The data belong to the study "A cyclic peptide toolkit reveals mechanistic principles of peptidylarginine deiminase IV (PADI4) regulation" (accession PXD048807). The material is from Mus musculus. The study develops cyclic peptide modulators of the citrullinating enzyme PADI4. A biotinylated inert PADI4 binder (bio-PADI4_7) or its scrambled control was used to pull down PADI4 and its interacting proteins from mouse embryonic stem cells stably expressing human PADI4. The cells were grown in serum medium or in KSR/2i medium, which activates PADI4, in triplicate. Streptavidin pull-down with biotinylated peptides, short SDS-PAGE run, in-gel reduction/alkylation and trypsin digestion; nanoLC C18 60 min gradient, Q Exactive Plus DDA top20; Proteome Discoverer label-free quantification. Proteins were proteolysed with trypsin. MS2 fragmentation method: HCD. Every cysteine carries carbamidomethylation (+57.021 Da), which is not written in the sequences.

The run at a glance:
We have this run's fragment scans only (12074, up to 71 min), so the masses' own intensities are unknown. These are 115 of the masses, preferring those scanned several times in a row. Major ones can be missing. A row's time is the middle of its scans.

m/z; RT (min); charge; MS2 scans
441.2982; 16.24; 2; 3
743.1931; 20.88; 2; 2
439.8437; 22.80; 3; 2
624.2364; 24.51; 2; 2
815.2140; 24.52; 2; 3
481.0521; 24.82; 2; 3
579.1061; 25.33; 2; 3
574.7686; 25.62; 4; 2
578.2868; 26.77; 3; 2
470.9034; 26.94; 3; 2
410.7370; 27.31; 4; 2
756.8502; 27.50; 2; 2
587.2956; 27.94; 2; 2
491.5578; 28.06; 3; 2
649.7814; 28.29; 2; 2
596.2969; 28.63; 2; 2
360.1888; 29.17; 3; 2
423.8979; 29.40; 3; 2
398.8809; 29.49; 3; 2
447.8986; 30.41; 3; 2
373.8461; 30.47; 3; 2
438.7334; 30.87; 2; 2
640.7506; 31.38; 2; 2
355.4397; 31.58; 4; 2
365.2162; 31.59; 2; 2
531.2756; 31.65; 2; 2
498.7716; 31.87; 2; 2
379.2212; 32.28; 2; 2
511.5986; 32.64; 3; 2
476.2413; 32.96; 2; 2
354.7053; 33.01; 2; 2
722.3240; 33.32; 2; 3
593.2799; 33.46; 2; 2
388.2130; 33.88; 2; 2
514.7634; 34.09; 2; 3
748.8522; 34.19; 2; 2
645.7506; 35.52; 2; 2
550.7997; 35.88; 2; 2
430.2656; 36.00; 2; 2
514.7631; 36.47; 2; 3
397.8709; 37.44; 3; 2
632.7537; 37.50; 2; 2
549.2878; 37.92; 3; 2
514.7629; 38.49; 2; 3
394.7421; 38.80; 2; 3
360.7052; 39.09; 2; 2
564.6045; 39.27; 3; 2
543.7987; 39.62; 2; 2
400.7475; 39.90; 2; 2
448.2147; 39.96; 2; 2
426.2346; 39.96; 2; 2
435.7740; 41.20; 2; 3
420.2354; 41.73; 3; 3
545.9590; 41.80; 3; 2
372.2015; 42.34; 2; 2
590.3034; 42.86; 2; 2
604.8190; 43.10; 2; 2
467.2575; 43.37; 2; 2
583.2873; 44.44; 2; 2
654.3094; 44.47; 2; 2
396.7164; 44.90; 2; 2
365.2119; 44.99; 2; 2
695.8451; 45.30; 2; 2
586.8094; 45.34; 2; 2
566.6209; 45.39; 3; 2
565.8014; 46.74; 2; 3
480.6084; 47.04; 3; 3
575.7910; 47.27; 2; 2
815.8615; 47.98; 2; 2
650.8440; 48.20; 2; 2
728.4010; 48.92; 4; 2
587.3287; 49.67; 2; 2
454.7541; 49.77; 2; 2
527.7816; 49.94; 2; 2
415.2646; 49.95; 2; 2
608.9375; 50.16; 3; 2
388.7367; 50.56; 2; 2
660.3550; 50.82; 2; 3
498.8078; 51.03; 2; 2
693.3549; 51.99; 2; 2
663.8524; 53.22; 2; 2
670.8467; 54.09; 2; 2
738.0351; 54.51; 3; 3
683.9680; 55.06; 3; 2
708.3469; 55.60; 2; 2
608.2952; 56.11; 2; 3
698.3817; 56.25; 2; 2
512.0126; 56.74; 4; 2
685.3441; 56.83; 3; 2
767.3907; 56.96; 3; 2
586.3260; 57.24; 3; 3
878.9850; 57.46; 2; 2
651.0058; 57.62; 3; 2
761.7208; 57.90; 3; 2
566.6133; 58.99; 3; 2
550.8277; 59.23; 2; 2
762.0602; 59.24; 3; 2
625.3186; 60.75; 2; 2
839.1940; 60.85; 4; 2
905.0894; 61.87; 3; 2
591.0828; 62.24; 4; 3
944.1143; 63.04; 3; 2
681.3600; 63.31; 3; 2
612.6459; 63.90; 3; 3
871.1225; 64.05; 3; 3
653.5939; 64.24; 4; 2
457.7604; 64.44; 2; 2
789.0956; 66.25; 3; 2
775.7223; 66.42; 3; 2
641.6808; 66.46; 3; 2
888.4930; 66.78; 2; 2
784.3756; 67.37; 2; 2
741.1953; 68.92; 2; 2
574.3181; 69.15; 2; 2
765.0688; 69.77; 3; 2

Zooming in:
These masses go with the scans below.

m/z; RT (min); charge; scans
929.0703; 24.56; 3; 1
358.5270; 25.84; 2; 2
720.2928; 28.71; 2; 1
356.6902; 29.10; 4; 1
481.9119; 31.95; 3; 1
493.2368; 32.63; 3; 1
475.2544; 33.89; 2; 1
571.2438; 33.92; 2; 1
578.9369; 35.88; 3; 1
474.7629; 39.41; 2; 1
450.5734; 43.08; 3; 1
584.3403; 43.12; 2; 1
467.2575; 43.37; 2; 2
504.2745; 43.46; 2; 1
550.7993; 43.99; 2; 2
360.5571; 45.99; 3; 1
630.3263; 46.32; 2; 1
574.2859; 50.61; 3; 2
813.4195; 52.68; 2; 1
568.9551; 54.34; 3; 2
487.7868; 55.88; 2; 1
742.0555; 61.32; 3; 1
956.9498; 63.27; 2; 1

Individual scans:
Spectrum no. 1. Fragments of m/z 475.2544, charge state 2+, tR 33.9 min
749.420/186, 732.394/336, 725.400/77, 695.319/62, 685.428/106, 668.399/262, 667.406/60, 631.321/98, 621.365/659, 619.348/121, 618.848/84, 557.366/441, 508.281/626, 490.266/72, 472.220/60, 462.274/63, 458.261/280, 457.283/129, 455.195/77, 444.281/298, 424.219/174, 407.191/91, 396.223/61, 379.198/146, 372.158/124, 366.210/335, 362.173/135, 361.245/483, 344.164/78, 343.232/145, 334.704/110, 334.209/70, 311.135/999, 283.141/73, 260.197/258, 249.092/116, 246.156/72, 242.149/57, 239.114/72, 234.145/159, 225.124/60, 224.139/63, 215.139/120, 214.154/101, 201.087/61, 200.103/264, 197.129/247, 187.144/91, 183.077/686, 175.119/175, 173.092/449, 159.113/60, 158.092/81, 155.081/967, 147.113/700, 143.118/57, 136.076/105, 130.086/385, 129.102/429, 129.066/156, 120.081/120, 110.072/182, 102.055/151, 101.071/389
Call: EAQLM(ox)TLK
Match probability: 99%
Matched peaks: y1 at 147.113; y2 at 260.197; y3 at 361.245; y4 at 508.281; y5 at 621.365; y6 at 749.420; b2 at 201.087; y1-H2O at 129.102; y1-NH3 at 130.086; y3-H2O at 343.232; y4-CH4SO at 444.281; y4-H2O at 490.266; y5-CH4SO at 557.366; y6-CH4SO at 685.428; y6-NH3 at 732.394; y6-H2O^2 at 366.210; b2-H2O at 183.077; b3-H2O at 311.135; b4-H2O at 424.219; a1 at 102.055; a2 at 173.092; internal TL-CO at 187.144; internal TL-H2O at 197.129; internal AQ at 200.103; internal QL-CO at 214.154; internal TL at 215.139; internal QL at 242.149; internal M(ox)T at 249.092; internal LM(ox)T-H2O at 344.164; internal LM(ox)T at 362.173; immonium Q at 101.071

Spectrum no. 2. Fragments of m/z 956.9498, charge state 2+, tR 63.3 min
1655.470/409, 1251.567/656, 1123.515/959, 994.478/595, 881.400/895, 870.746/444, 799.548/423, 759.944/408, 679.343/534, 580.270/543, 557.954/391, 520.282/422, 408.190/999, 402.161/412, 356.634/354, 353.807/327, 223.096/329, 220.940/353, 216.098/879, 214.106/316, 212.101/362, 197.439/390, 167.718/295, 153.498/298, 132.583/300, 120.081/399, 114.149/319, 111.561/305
Call: TNADFLQELSDVTACTK
Match probability: 99%
Matched peaks: y3 at 408.190; y5 at 580.270; y6 at 679.343; y8 at 881.400; y9 at 994.478; y10 at 1123.515; y11 at 1251.567; b2 at 216.098; b4 at 402.161; immonium F at 120.081

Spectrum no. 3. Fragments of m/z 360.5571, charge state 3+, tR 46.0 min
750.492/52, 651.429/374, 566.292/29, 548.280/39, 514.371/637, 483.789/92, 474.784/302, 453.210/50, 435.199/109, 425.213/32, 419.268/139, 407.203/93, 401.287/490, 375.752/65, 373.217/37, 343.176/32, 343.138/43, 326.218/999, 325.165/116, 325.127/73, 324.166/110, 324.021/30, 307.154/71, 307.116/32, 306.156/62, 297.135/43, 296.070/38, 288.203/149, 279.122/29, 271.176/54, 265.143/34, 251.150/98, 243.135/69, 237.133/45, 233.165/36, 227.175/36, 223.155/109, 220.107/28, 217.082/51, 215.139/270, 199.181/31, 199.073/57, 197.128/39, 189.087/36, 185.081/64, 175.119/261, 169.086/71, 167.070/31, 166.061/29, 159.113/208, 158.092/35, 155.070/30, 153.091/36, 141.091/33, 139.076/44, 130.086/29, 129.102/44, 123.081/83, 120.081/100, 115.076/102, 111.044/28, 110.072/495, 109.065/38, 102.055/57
Call: LESVHIILR
Match probability: 99%
Matched peaks: y1 at 175.119; y2 at 288.203; y3 at 401.287; y4 at 514.371; y5 at 651.429; y5^2 at 326.218; y6 at 750.492; y6^2 at 375.752; y7^2 at 419.268; y8^2 at 483.789; b2 at 243.135; b5 at 566.292; y1-NH3 at 158.092; y2-NH3 at 271.176; y8-H2O^2 at 474.784; b5-H2O at 548.280; a2 at 215.139; internal ES-CO at 189.087; internal ES-H2O at 199.073; internal II-CO at 199.181; internal ES at 217.082; internal HI-CO at 223.155; internal II at 227.175; internal VH at 237.133; internal HI at 251.150; internal SVH-H2O at 306.156; internal SVH at 324.166; internal ESVH at 453.210; immonium E at 102.055; immonium H at 110.072

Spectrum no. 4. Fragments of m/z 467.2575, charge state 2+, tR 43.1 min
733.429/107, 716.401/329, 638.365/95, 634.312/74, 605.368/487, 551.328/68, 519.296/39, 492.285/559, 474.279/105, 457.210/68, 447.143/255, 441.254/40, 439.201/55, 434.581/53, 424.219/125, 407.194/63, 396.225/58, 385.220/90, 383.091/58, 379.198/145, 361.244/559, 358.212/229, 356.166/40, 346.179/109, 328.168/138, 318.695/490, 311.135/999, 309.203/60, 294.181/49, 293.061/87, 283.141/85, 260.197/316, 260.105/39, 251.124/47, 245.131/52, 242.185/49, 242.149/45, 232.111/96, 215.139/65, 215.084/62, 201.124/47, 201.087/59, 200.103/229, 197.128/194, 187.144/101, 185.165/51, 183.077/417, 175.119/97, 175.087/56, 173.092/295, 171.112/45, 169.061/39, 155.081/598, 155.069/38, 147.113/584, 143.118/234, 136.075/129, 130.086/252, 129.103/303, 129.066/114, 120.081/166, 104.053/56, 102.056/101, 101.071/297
Against scan 1, this peptide measures about 15.99 Da lighter. Recurring here: that scan's b2, y1, y2 and y3. Shifted by that mass: that scan's y4 to 492.285, y5 to 605.368, y6 to 733.429.
Call: EAQLMTLK
Match probability: 99%
Matched peaks: y1 at 147.113; y2 at 260.197; y3 at 361.244; y4 at 492.285; y5 at 605.368; y6 at 733.429; b2 at 201.087; y1-H2O at 129.103; y1-NH3 at 130.086; y2-H2O at 242.185; y4-H2O at 474.279; y5-H2O^2 at 294.181; y6-NH3 at 716.401; y6-H2O^2 at 358.212; b2-H2O at 183.077; b3-H2O at 311.135; b4-H2O at 424.219; a1 at 102.056; a2 at 173.092; internal TL-CO at 187.144; internal TL-H2O at 197.128; internal AQ at 200.103; internal TL at 215.139; internal QL at 242.149; internal LM at 245.131; internal LMT-H2O at 328.168; internal LMT at 346.179; immonium Q at 101.071; immonium M at 104.053

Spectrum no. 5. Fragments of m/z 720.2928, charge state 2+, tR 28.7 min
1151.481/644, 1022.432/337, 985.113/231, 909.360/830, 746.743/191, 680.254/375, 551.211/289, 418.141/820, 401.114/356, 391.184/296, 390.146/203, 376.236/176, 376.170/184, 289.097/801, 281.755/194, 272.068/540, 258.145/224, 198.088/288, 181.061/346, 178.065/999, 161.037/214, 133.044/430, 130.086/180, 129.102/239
Call: CQELTQECDEK
Match probability: 99%
Matched peaks: y3 at 391.184; y4 at 551.211; y5 at 680.254; y7 at 909.360; y8 at 1022.432; y9 at 1151.481; b2 at 289.097; b3 at 418.141; y1-H2O at 129.102; y1-NH3 at 130.086; y2-H2O at 258.145; b2-NH3 at 272.068; b3-NH3 at 401.114; a1 at 133.044; a3 at 390.146

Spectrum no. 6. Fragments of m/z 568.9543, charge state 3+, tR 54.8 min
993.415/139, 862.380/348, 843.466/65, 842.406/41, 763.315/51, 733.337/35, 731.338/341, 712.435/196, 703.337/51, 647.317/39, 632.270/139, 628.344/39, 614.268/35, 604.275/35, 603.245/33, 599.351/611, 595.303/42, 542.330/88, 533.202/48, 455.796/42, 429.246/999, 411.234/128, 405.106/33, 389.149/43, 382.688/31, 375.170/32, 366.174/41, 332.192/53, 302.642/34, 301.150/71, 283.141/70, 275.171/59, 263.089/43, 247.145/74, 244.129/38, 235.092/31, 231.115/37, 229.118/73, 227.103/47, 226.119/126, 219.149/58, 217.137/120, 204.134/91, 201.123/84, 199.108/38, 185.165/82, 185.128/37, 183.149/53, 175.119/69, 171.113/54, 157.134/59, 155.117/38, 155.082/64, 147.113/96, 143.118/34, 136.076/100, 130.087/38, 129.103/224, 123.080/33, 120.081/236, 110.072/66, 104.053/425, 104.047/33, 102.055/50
Call: KDCEVVMMIGLPGAGK
Match probability: 99%
Matched peaks: y1 at 147.113; y2 at 204.134; y3 at 275.171; y4 at 332.192; y5 at 429.246; y6 at 542.330; y7 at 599.351; y8 at 712.435; b2 at 244.129; b4 at 533.202; b5 at 632.270; b6 at 731.338; b6^2 at 366.174; b7 at 862.380; b8 at 993.415; y1-H2O at 129.103; y1-NH3 at 130.087; b2-H2O at 226.119; b2-NH3 at 227.103; a5 at 604.275; internal IG-CO at 143.118; internal PG at 155.082; internal IG at 171.113; internal EV-CO at 201.123; internal EV at 229.118; internal VM at 231.115; internal MM-CO at 235.092; internal MM at 263.089; internal PGAG at 283.141; internal CEV at 389.149; internal DCE at 405.106; immonium E at 102.055; immonium M at 104.053

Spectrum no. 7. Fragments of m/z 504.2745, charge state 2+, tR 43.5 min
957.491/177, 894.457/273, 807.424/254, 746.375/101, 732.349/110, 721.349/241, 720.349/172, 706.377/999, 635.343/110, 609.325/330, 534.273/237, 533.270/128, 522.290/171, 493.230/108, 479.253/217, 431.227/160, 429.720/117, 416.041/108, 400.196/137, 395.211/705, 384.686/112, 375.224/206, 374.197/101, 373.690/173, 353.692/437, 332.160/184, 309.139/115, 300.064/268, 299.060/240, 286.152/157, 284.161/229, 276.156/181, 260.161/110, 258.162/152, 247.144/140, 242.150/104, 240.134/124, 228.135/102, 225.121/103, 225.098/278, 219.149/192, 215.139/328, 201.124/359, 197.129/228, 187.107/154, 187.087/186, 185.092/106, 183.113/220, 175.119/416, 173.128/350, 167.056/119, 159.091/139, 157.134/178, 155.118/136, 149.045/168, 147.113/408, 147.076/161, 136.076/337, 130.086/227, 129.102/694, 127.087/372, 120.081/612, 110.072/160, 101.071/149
Call: LSTPSFVEK
Match probability: 99%
Matched peaks: y1 at 147.113; y2 at 276.156; y3 at 375.224; y4 at 522.290; y5 at 609.325; y6 at 706.377; y6^2 at 353.692; y7 at 807.424; y8 at 894.457; b2 at 201.124; y1-H2O at 129.102; y1-NH3 at 130.086; y7-H2O^2 at 395.211; b2-H2O at 183.113; b3-H2O at 284.161; a2 at 173.128; internal PS at 185.092; internal FV-CO at 219.149; internal FV at 247.144; internal PSF at 332.160; internal PSFV at 431.227; immonium F at 120.081

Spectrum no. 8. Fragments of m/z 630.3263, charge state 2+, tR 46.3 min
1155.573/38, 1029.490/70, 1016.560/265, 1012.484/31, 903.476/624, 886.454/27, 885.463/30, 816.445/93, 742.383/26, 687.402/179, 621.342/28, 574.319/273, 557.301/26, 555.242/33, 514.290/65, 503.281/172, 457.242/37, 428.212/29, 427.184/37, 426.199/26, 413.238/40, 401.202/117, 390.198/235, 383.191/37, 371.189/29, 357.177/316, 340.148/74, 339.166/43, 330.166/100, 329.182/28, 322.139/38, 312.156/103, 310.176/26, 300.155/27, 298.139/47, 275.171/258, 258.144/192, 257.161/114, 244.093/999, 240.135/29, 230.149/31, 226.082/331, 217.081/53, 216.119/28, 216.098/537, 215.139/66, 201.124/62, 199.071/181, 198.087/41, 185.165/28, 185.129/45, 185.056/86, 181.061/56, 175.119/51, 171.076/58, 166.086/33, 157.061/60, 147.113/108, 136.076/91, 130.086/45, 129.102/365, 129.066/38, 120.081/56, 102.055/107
Call: NEISEIALDQK
Match probability: 99%
Matched peaks: y1 at 147.113; y2 at 275.171; y3 at 390.198; y4 at 503.281; y5 at 574.319; y6 at 687.402; y7 at 816.445; y8 at 903.476; y9 at 1016.560; b2 at 244.093; b3 at 357.177; y1-H2O at 129.102; y1-NH3 at 130.086; y2-H2O at 257.161; y2-NH3 at 258.144; y8-H2O at 885.463; y8-NH3 at 886.454; b2-H2O at 226.082; b3-H2O at 339.166; b3-NH3 at 340.148; b4-H2O at 426.199; b4-NH3 at 427.184; b5-H2O at 555.242; a2 at 216.098; a3 at 329.182; internal IA at 185.129; internal SE-H2O at 199.071; internal IS at 201.124; internal SE at 217.081; internal ALD at 300.155; internal EIS-H2O at 312.156; internal EIS at 330.166; internal SEIA at 401.202; internal IALD at 413.238; internal ALDQ at 428.212; immonium E at 102.055

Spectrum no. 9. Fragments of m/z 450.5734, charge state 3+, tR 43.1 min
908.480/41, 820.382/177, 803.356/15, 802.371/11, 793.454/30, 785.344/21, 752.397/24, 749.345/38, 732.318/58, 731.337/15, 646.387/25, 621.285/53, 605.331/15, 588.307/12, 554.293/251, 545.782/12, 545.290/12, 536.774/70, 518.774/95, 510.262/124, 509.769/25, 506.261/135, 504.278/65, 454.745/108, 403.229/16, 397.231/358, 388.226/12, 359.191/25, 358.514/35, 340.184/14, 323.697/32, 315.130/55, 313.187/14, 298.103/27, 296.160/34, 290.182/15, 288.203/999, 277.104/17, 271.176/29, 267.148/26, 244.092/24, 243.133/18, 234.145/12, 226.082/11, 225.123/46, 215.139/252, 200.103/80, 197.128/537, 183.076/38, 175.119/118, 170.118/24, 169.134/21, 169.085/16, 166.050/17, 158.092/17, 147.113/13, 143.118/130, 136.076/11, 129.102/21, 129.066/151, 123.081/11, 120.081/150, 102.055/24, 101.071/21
Call: QEVVLNYESLR
Match probability: 50%
Matched peaks: y1 at 175.119; y2 at 288.203; y4 at 504.278; y1-NH3 at 158.092; y2-NH3 at 271.176; a1 at 101.071; immonium E at 102.055; immonium Y at 136.076

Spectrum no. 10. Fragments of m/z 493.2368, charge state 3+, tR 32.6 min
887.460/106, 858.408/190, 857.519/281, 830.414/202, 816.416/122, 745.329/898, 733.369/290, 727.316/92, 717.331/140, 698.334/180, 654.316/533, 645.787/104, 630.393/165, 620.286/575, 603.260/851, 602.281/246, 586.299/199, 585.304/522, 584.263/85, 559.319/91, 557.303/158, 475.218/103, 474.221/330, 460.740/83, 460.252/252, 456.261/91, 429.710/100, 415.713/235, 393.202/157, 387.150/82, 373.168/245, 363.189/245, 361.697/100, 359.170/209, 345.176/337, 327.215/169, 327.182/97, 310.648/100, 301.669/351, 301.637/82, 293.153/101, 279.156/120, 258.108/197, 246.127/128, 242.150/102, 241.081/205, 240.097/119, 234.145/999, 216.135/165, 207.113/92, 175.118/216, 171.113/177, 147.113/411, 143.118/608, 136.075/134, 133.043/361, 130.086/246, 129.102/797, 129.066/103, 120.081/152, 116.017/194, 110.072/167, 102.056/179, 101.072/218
Call: GLREECLQEESK
Match probability: 99%
Matched peaks: y1 at 147.113; y2 at 234.145; y3 at 363.189; y5 at 620.286; y5^2 at 310.648; y6 at 733.369; b2 at 171.113; b3 at 327.215; b4 at 456.261; b5 at 585.304; b5^2 at 293.153; b6 at 745.329; b6^2 at 373.168; b7 at 858.408; b7^2 at 429.710; y1-H2O at 129.102; y1-NH3 at 130.086; y2-H2O at 216.135; y3-H2O at 345.176; y4-H2O at 474.221; y5-H2O at 602.281; y5-NH3 at 603.260; y10-NH3^2 at 645.787; b6-H2O at 727.316; a2 at 143.118; a5 at 557.303; a6 at 717.331; a7 at 830.414; internal QE-H2O at 240.097; internal LQ at 242.150; internal QE at 258.108; internal QEE at 387.150; immonium Q at 101.072; immonium E at 102.056; immonium C(cam) at 133.043

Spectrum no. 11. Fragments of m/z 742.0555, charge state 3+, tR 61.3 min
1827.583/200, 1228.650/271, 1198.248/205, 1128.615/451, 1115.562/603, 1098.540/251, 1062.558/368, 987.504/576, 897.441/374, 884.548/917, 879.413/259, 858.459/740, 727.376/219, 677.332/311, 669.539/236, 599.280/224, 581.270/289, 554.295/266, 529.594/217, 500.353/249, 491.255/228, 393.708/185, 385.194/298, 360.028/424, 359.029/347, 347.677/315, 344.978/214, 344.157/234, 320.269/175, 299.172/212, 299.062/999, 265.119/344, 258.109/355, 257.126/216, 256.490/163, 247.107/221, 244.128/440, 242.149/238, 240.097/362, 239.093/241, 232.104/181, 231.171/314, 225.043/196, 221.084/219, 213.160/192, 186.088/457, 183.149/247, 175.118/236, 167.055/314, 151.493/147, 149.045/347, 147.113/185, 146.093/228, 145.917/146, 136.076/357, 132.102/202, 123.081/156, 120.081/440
Call: QQSPASIGQVIQEGGEDRLVL
Match probability: 99%
Matched peaks: y1 at 132.102; y2 at 231.171; y4 at 500.353; y8 at 858.459; y9 at 987.504; y10 at 1115.562; y11 at 1228.650; b2 at 257.126; b3 at 344.157; b6 at 599.280; b9 at 897.441; y2-H2O at 213.160; y10-NH3 at 1098.540; b2-NH3 at 240.097; b6-H2O at 581.270; internal IGQ at 299.172; internal PASIGQ at 554.295

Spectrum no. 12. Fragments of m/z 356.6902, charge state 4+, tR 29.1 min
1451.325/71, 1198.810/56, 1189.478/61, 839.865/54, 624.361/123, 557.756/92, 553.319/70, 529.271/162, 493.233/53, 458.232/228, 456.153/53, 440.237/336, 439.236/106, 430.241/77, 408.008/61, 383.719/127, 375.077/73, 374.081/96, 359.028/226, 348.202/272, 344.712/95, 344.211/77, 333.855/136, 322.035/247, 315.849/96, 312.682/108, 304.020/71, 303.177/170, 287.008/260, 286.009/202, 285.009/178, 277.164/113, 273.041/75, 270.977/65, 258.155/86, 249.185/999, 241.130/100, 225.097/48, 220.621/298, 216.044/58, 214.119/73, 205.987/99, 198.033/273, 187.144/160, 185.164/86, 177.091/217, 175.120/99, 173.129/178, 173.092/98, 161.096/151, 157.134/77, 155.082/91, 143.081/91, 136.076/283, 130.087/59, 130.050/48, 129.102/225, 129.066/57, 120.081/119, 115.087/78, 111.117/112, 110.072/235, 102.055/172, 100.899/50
Call: TRAEAEAAAIHGAR
Match probability: 99%
Matched peaks: y1 at 175.120; y3 at 303.177; y4 at 440.237; y4^2 at 220.621; y5 at 553.319; y5^2 at 277.164; y6 at 624.361; y6^2 at 312.682; y7^2 at 348.202; y8^2 at 383.719; b2 at 258.155; b4 at 458.232; b5 at 529.271; y9-H2O^2 at 439.236; b2-NH3 at 241.130; a4 at 430.241; internal AAA at 214.119; immonium E at 102.055; immonium H at 110.072

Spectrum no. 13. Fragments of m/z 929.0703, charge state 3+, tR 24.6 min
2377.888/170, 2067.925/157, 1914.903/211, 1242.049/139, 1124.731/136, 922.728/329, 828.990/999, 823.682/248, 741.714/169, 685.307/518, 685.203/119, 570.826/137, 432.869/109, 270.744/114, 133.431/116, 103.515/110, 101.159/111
Call: unknown

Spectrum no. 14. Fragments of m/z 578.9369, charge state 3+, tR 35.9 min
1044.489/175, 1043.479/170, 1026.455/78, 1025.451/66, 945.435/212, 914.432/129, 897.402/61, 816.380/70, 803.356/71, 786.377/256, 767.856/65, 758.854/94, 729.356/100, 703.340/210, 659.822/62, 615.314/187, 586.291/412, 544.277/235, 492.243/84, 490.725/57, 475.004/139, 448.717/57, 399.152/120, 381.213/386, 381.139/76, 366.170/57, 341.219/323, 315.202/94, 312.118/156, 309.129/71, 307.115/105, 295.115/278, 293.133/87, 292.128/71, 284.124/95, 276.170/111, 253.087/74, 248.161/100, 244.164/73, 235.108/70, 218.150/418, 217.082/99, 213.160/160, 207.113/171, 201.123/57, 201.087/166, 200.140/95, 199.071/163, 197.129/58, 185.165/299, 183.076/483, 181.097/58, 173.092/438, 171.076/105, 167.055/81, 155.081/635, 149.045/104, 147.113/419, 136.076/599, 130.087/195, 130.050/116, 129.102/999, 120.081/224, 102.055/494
Call: EAESFKEQGNAYYAK
Match probability: 99%
Matched peaks: y1 at 147.113; y2 at 218.150; y3 at 381.213; y4 at 544.277; y5 at 615.314; y6 at 729.356; y7 at 786.377; y8 at 914.432; y9 at 1043.479; y10^2 at 586.291; y11^2 at 659.822; y12^2 at 703.340; y13^2 at 767.856; b2 at 201.087; y1-H2O at 129.102; y1-NH3 at 130.087; y2-H2O at 200.140; y2-NH3 at 201.123; y8-NH3 at 897.402; y9-NH3 at 1026.455; y13-H2O^2 at 758.854; b2-H2O at 183.076; b3-H2O at 312.118; b4-H2O at 399.152; b7-H2O at 803.356; a1 at 102.055; a2 at 173.092; internal ES-H2O at 199.071; internal SF-CO at 207.113; internal ES at 217.082; internal SF at 235.108; internal FK at 276.170; internal ESFK at 492.243; immonium F at 120.081; immonium Y at 136.076; y9 M+1 at 1044.489

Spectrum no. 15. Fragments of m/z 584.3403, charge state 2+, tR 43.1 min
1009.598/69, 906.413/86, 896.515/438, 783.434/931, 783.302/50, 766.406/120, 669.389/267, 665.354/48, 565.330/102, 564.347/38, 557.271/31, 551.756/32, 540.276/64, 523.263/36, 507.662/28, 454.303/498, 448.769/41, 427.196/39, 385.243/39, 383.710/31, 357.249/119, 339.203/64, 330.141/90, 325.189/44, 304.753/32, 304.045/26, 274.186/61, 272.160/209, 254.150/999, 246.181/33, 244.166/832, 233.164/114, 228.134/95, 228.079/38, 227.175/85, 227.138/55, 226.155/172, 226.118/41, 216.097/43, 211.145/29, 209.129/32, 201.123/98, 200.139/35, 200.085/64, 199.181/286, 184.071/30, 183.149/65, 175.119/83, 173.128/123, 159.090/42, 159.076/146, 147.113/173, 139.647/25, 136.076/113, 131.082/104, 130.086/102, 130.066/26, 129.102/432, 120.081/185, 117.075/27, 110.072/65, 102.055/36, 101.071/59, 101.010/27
Call: ASLINSQPLPK
Match probability: 99%
Matched peaks: y1 at 147.113; y2 at 244.166; y3 at 357.249; y4 at 454.303; y6 at 669.389; y7 at 783.434; y8 at 896.515; y8^2 at 448.769; y9 at 1009.598; b2 at 159.076; b3 at 272.160; b4 at 385.243; y1-H2O at 129.102; y1-NH3 at 130.086; y2-H2O at 226.155; y2-NH3 at 227.138; y5-NH3 at 565.330; y7-NH3 at 766.406; y7-NH3^2 at 383.710; b3-H2O at 254.150; a2 at 131.082; internal SL-CO at 173.128; internal PL-CO at 183.149; internal LI-CO at 199.181; internal IN-CO at 200.139; internal SL at 201.123; internal PL at 211.145; internal SQ at 216.097; internal QP at 226.118; internal LI at 227.175; internal IN at 228.134; internal NSQ at 330.141; internal QPL at 339.203; internal NSQP at 427.196; immonium Q at 101.071

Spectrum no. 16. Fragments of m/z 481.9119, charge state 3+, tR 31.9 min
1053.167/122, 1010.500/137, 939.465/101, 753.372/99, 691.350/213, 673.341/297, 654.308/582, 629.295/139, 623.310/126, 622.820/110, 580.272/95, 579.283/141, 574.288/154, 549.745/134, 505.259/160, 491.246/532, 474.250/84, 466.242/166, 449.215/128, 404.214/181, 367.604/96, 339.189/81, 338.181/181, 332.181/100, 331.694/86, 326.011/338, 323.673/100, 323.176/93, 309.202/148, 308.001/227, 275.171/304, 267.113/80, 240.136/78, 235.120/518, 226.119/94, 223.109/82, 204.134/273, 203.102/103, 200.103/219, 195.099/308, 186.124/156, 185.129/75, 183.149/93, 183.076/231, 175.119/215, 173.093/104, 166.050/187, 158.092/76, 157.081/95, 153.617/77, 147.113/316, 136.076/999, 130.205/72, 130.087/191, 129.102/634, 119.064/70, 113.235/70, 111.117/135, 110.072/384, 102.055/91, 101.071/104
Call: AQPHASVVYSEAGK
Match probability: 99%
Matched peaks: y1 at 147.113; y2 at 204.134; y3 at 275.171; y4 at 404.214; y5 at 491.246; y6 at 654.308; y7 at 753.372; y11^2 at 574.288; y12^2 at 622.820; b2 at 200.103; b7 at 691.350; y1-H2O at 129.102; y1-NH3 at 130.087; y2-H2O at 186.124; b2-NH3 at 183.076; b7-H2O at 673.341; internal QP at 226.119; internal PH at 235.120; immonium Q at 101.071; immonium E at 102.055; immonium H at 110.072; immonium Y at 136.076

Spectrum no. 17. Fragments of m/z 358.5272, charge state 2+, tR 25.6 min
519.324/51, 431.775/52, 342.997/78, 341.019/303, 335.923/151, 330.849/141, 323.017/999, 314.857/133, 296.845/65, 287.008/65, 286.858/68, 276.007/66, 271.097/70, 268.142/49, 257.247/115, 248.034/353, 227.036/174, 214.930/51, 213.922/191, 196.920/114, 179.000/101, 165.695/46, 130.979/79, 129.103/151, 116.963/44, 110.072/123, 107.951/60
Call: no peptide assigned

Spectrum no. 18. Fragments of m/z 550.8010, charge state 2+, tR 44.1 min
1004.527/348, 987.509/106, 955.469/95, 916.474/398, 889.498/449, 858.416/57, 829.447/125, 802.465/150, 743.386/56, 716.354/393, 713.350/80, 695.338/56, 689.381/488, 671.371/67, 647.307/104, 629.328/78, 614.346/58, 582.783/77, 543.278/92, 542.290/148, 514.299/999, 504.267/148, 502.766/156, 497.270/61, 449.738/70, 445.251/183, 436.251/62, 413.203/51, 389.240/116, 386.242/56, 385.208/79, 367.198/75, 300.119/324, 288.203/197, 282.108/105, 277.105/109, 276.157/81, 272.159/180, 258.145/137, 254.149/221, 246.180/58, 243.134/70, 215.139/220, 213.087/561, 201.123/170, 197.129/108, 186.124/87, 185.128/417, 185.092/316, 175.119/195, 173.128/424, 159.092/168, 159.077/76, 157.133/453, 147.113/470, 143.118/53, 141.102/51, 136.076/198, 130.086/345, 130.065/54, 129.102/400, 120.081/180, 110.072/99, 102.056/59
Call: LASLSDPELR
Match probability: 99%
Matched peaks: y1 at 175.119; y2 at 288.203; y4 at 514.299; y5 at 629.328; y6 at 716.354; y7 at 829.447; y8 at 916.474; y9 at 987.509; b2 at 185.128; b3 at 272.159; y4-NH3 at 497.270; y8-H2O^2 at 449.738; b3-H2O at 254.149; a2 at 157.133; prec-NH3^2 at 542.290; internal SDP-H2O at 282.108; internal SDP at 300.119; internal LSDP at 413.203; immonium E at 102.056

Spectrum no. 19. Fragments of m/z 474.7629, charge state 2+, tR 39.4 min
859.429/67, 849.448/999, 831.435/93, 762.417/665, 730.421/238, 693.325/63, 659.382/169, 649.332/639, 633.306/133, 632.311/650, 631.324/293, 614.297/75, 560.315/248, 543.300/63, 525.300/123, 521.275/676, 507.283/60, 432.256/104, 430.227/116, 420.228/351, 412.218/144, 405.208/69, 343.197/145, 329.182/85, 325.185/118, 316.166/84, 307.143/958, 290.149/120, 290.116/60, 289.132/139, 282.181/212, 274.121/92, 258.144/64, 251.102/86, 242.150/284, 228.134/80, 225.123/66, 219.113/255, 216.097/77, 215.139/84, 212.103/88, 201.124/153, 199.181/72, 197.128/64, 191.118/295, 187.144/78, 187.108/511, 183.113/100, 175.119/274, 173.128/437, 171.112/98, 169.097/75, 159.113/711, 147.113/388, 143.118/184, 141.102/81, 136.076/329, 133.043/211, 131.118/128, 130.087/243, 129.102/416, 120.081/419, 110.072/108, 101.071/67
Call: VSIQTLCK
Match probability: 99%
Matched peaks: y1 at 147.113; y2 at 307.143; y3 at 420.228; y4 at 521.275; y5 at 649.332; y6 at 762.417; y7 at 849.448; b2 at 187.108; y1-H2O at 129.102; y1-NH3 at 130.087; y2-H2O at 289.132; y2-NH3 at 290.116; y5-H2O at 631.324; y5-NH3 at 632.311; y5-H2O^2 at 316.166; y7-H2O at 831.435; b2-H2O at 169.097; b3-H2O at 282.181; a2 at 159.113; internal SI-CO at 173.128; internal SI-H2O at 183.113; internal TL-CO at 187.144; internal TL-H2O at 197.128; internal SI at 201.124; internal TL at 215.139; internal IQ at 242.150; internal LC at 274.121; internal IQT-H2O at 325.185; internal SIQ at 329.182; internal IQT at 343.197; internal SIQT at 430.227; immonium Q at 101.071; immonium C(cam) at 133.043

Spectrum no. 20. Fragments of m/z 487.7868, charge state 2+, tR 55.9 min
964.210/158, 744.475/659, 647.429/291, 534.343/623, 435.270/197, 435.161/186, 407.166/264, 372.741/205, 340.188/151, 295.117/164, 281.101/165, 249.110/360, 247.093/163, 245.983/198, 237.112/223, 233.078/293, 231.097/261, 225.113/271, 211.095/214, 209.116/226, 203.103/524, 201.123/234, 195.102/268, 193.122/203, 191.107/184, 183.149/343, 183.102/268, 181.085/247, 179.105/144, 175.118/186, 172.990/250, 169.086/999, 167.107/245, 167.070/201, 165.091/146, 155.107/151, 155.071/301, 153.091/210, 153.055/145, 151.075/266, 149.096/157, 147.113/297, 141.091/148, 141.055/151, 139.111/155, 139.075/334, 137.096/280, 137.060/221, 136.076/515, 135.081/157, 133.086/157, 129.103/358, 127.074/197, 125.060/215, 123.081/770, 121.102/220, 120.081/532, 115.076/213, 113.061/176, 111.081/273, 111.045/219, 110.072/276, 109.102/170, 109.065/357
Call: TEPLVLFR
Match probability: 98%
Matched peaks: y1 at 175.118; y3 at 435.270; y4 at 534.343; y5 at 647.429; y6 at 744.475; y6^2 at 372.741; b2 at 231.097; a2 at 203.103; internal EPL at 340.188; immonium F at 120.081

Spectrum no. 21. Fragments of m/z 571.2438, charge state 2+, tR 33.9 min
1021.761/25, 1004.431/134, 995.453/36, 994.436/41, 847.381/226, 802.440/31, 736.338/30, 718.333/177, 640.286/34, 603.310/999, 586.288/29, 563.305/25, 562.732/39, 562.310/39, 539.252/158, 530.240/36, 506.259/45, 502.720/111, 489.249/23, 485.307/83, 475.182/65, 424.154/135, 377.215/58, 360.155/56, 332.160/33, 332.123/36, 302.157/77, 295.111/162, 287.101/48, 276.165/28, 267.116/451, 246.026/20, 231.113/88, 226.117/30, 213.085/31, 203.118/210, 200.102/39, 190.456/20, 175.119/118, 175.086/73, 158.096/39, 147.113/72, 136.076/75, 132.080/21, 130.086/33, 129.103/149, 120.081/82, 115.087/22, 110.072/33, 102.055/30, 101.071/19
Call: M(ox)FEDPETTR
Match probability: 99%
Matched peaks: y1 at 175.119; y2 at 276.165; y3 at 377.215; y4 at 506.259; y5 at 603.310; y5^2 at 302.157; y6 at 718.333; y7 at 847.381; y8 at 994.436; b2 at 295.111; b3 at 424.154; y5-NH3 at 586.288; b2-CH4SO at 231.113; b3-CH4SO at 360.155; b4-CH4SO at 475.182; a2 at 267.116; prec-NH3^2 at 562.732; internal DP at 213.085; immonium E at 102.055; immonium F at 120.081

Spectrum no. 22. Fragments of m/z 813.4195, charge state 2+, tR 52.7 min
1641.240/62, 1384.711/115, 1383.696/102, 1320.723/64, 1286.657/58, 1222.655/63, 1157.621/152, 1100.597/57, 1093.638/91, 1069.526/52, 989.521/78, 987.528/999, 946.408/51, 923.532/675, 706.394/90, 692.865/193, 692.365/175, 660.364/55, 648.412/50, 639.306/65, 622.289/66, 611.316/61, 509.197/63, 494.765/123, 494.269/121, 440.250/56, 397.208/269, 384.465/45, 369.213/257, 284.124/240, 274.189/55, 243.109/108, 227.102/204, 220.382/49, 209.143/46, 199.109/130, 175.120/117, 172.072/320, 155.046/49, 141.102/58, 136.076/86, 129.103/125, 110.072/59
Call: GNAPEGLPQLM(ox)EVVR
Match probability: 99%
Matched peaks: y1 at 175.120; y2 at 274.189; y8 at 987.528; y8^2 at 494.269; y9 at 1100.597; y10 at 1157.621; y11 at 1286.657; y12^2 at 692.365; b2 at 172.072; b3 at 243.109; b7 at 639.306; y8-CH4SO at 923.532; y10-CH4SO at 1093.638; y12-CH4SO^2 at 660.364; b2-NH3 at 155.046; b6-NH3 at 509.197; b7-NH3 at 622.289; a7 at 611.316; internal PE-CO at 199.109; internal PE at 227.102; internal PEG at 284.124; internal PEGL at 397.208; y12^2 M+1 at 692.865

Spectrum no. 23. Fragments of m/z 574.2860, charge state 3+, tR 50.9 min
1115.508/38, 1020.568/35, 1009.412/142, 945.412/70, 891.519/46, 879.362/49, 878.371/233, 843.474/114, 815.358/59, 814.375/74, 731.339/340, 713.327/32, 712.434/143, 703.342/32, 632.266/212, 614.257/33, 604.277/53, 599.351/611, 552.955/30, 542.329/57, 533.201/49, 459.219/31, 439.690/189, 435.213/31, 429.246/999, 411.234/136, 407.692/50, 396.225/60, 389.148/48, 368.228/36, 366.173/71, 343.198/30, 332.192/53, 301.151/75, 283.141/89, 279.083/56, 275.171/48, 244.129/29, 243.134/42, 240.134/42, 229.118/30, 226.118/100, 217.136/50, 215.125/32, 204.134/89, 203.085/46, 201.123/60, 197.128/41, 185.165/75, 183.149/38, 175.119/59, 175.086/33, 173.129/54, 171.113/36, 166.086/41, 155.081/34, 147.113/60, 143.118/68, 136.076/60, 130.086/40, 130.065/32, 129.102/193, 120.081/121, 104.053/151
Compared with scan 6, this peptide measures about 16.00 Da heavier. The peaks in common include that scan's y1, y2, y3, y4, y5, y6, y7 and y8. Moved by the same mass: scan 6's b7 to 878.371, b8 to 1009.412.
Call: KDCEVVM(ox)MIGLPGAGK
Match probability: 99%
Matched peaks: y1 at 147.113; y2 at 204.134; y3 at 275.171; y4 at 332.192; y5 at 429.246; y5^2 at 215.125; y6 at 542.329; y7 at 599.351; y8 at 712.434; y9 at 843.474; b2 at 244.129; b4 at 533.201; b5 at 632.266; b6 at 731.339; b6^2 at 366.173; b7 at 878.371; b7^2 at 439.690; b8 at 1009.412; y1-H2O at 129.102; y1-NH3 at 130.086; b2-H2O at 226.118; b5-H2O at 614.257; b6-H2O at 713.327; b7-CH4SO at 814.375; b8-CH4SO at 945.412; a5 at 604.277; a6 at 703.342; prec-CH4SO^3 at 552.955; internal IG-CO at 143.118; internal PG at 155.081; internal IG at 171.113; internal EV-CO at 201.123; internal EV at 229.118; internal M(ox)M at 279.083; internal PGAG at 283.141; internal CEV at 389.148; immonium M at 104.053

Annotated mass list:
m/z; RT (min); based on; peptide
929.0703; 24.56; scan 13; unknown
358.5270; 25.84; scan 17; unknown
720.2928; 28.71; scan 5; CQELTQECDEK
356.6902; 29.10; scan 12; TRAEAEAAAIHGAR
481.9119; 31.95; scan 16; AQPHASVVYSEAGK
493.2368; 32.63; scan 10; GLREECLQEESK
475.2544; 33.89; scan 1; EAQLM(ox)TLK
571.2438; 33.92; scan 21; M(ox)FEDPETTR
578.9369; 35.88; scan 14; EAESFKEQGNAYYAK
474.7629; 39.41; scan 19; VSIQTLCK
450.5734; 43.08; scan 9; QEVVLNYESLR (only a guess)
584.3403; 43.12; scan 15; ASLINSQPLPK
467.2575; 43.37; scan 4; EAQLMTLK
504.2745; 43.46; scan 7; LSTPSFVEK
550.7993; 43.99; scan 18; LASLSDPELR
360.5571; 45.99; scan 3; LESVHIILR
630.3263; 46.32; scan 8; NEISEIALDQK
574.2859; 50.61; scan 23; KDCEVVM(ox)MIGLPGAGK
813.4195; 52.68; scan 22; GNAPEGLPQLM(ox)EVVR
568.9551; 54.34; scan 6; KDCEVVMMIGLPGAGK
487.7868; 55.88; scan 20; TEPLVLFR
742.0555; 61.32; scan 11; QQSPASIGQVIQEGGEDRLVL
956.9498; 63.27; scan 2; TNADFLQELSDVTACTK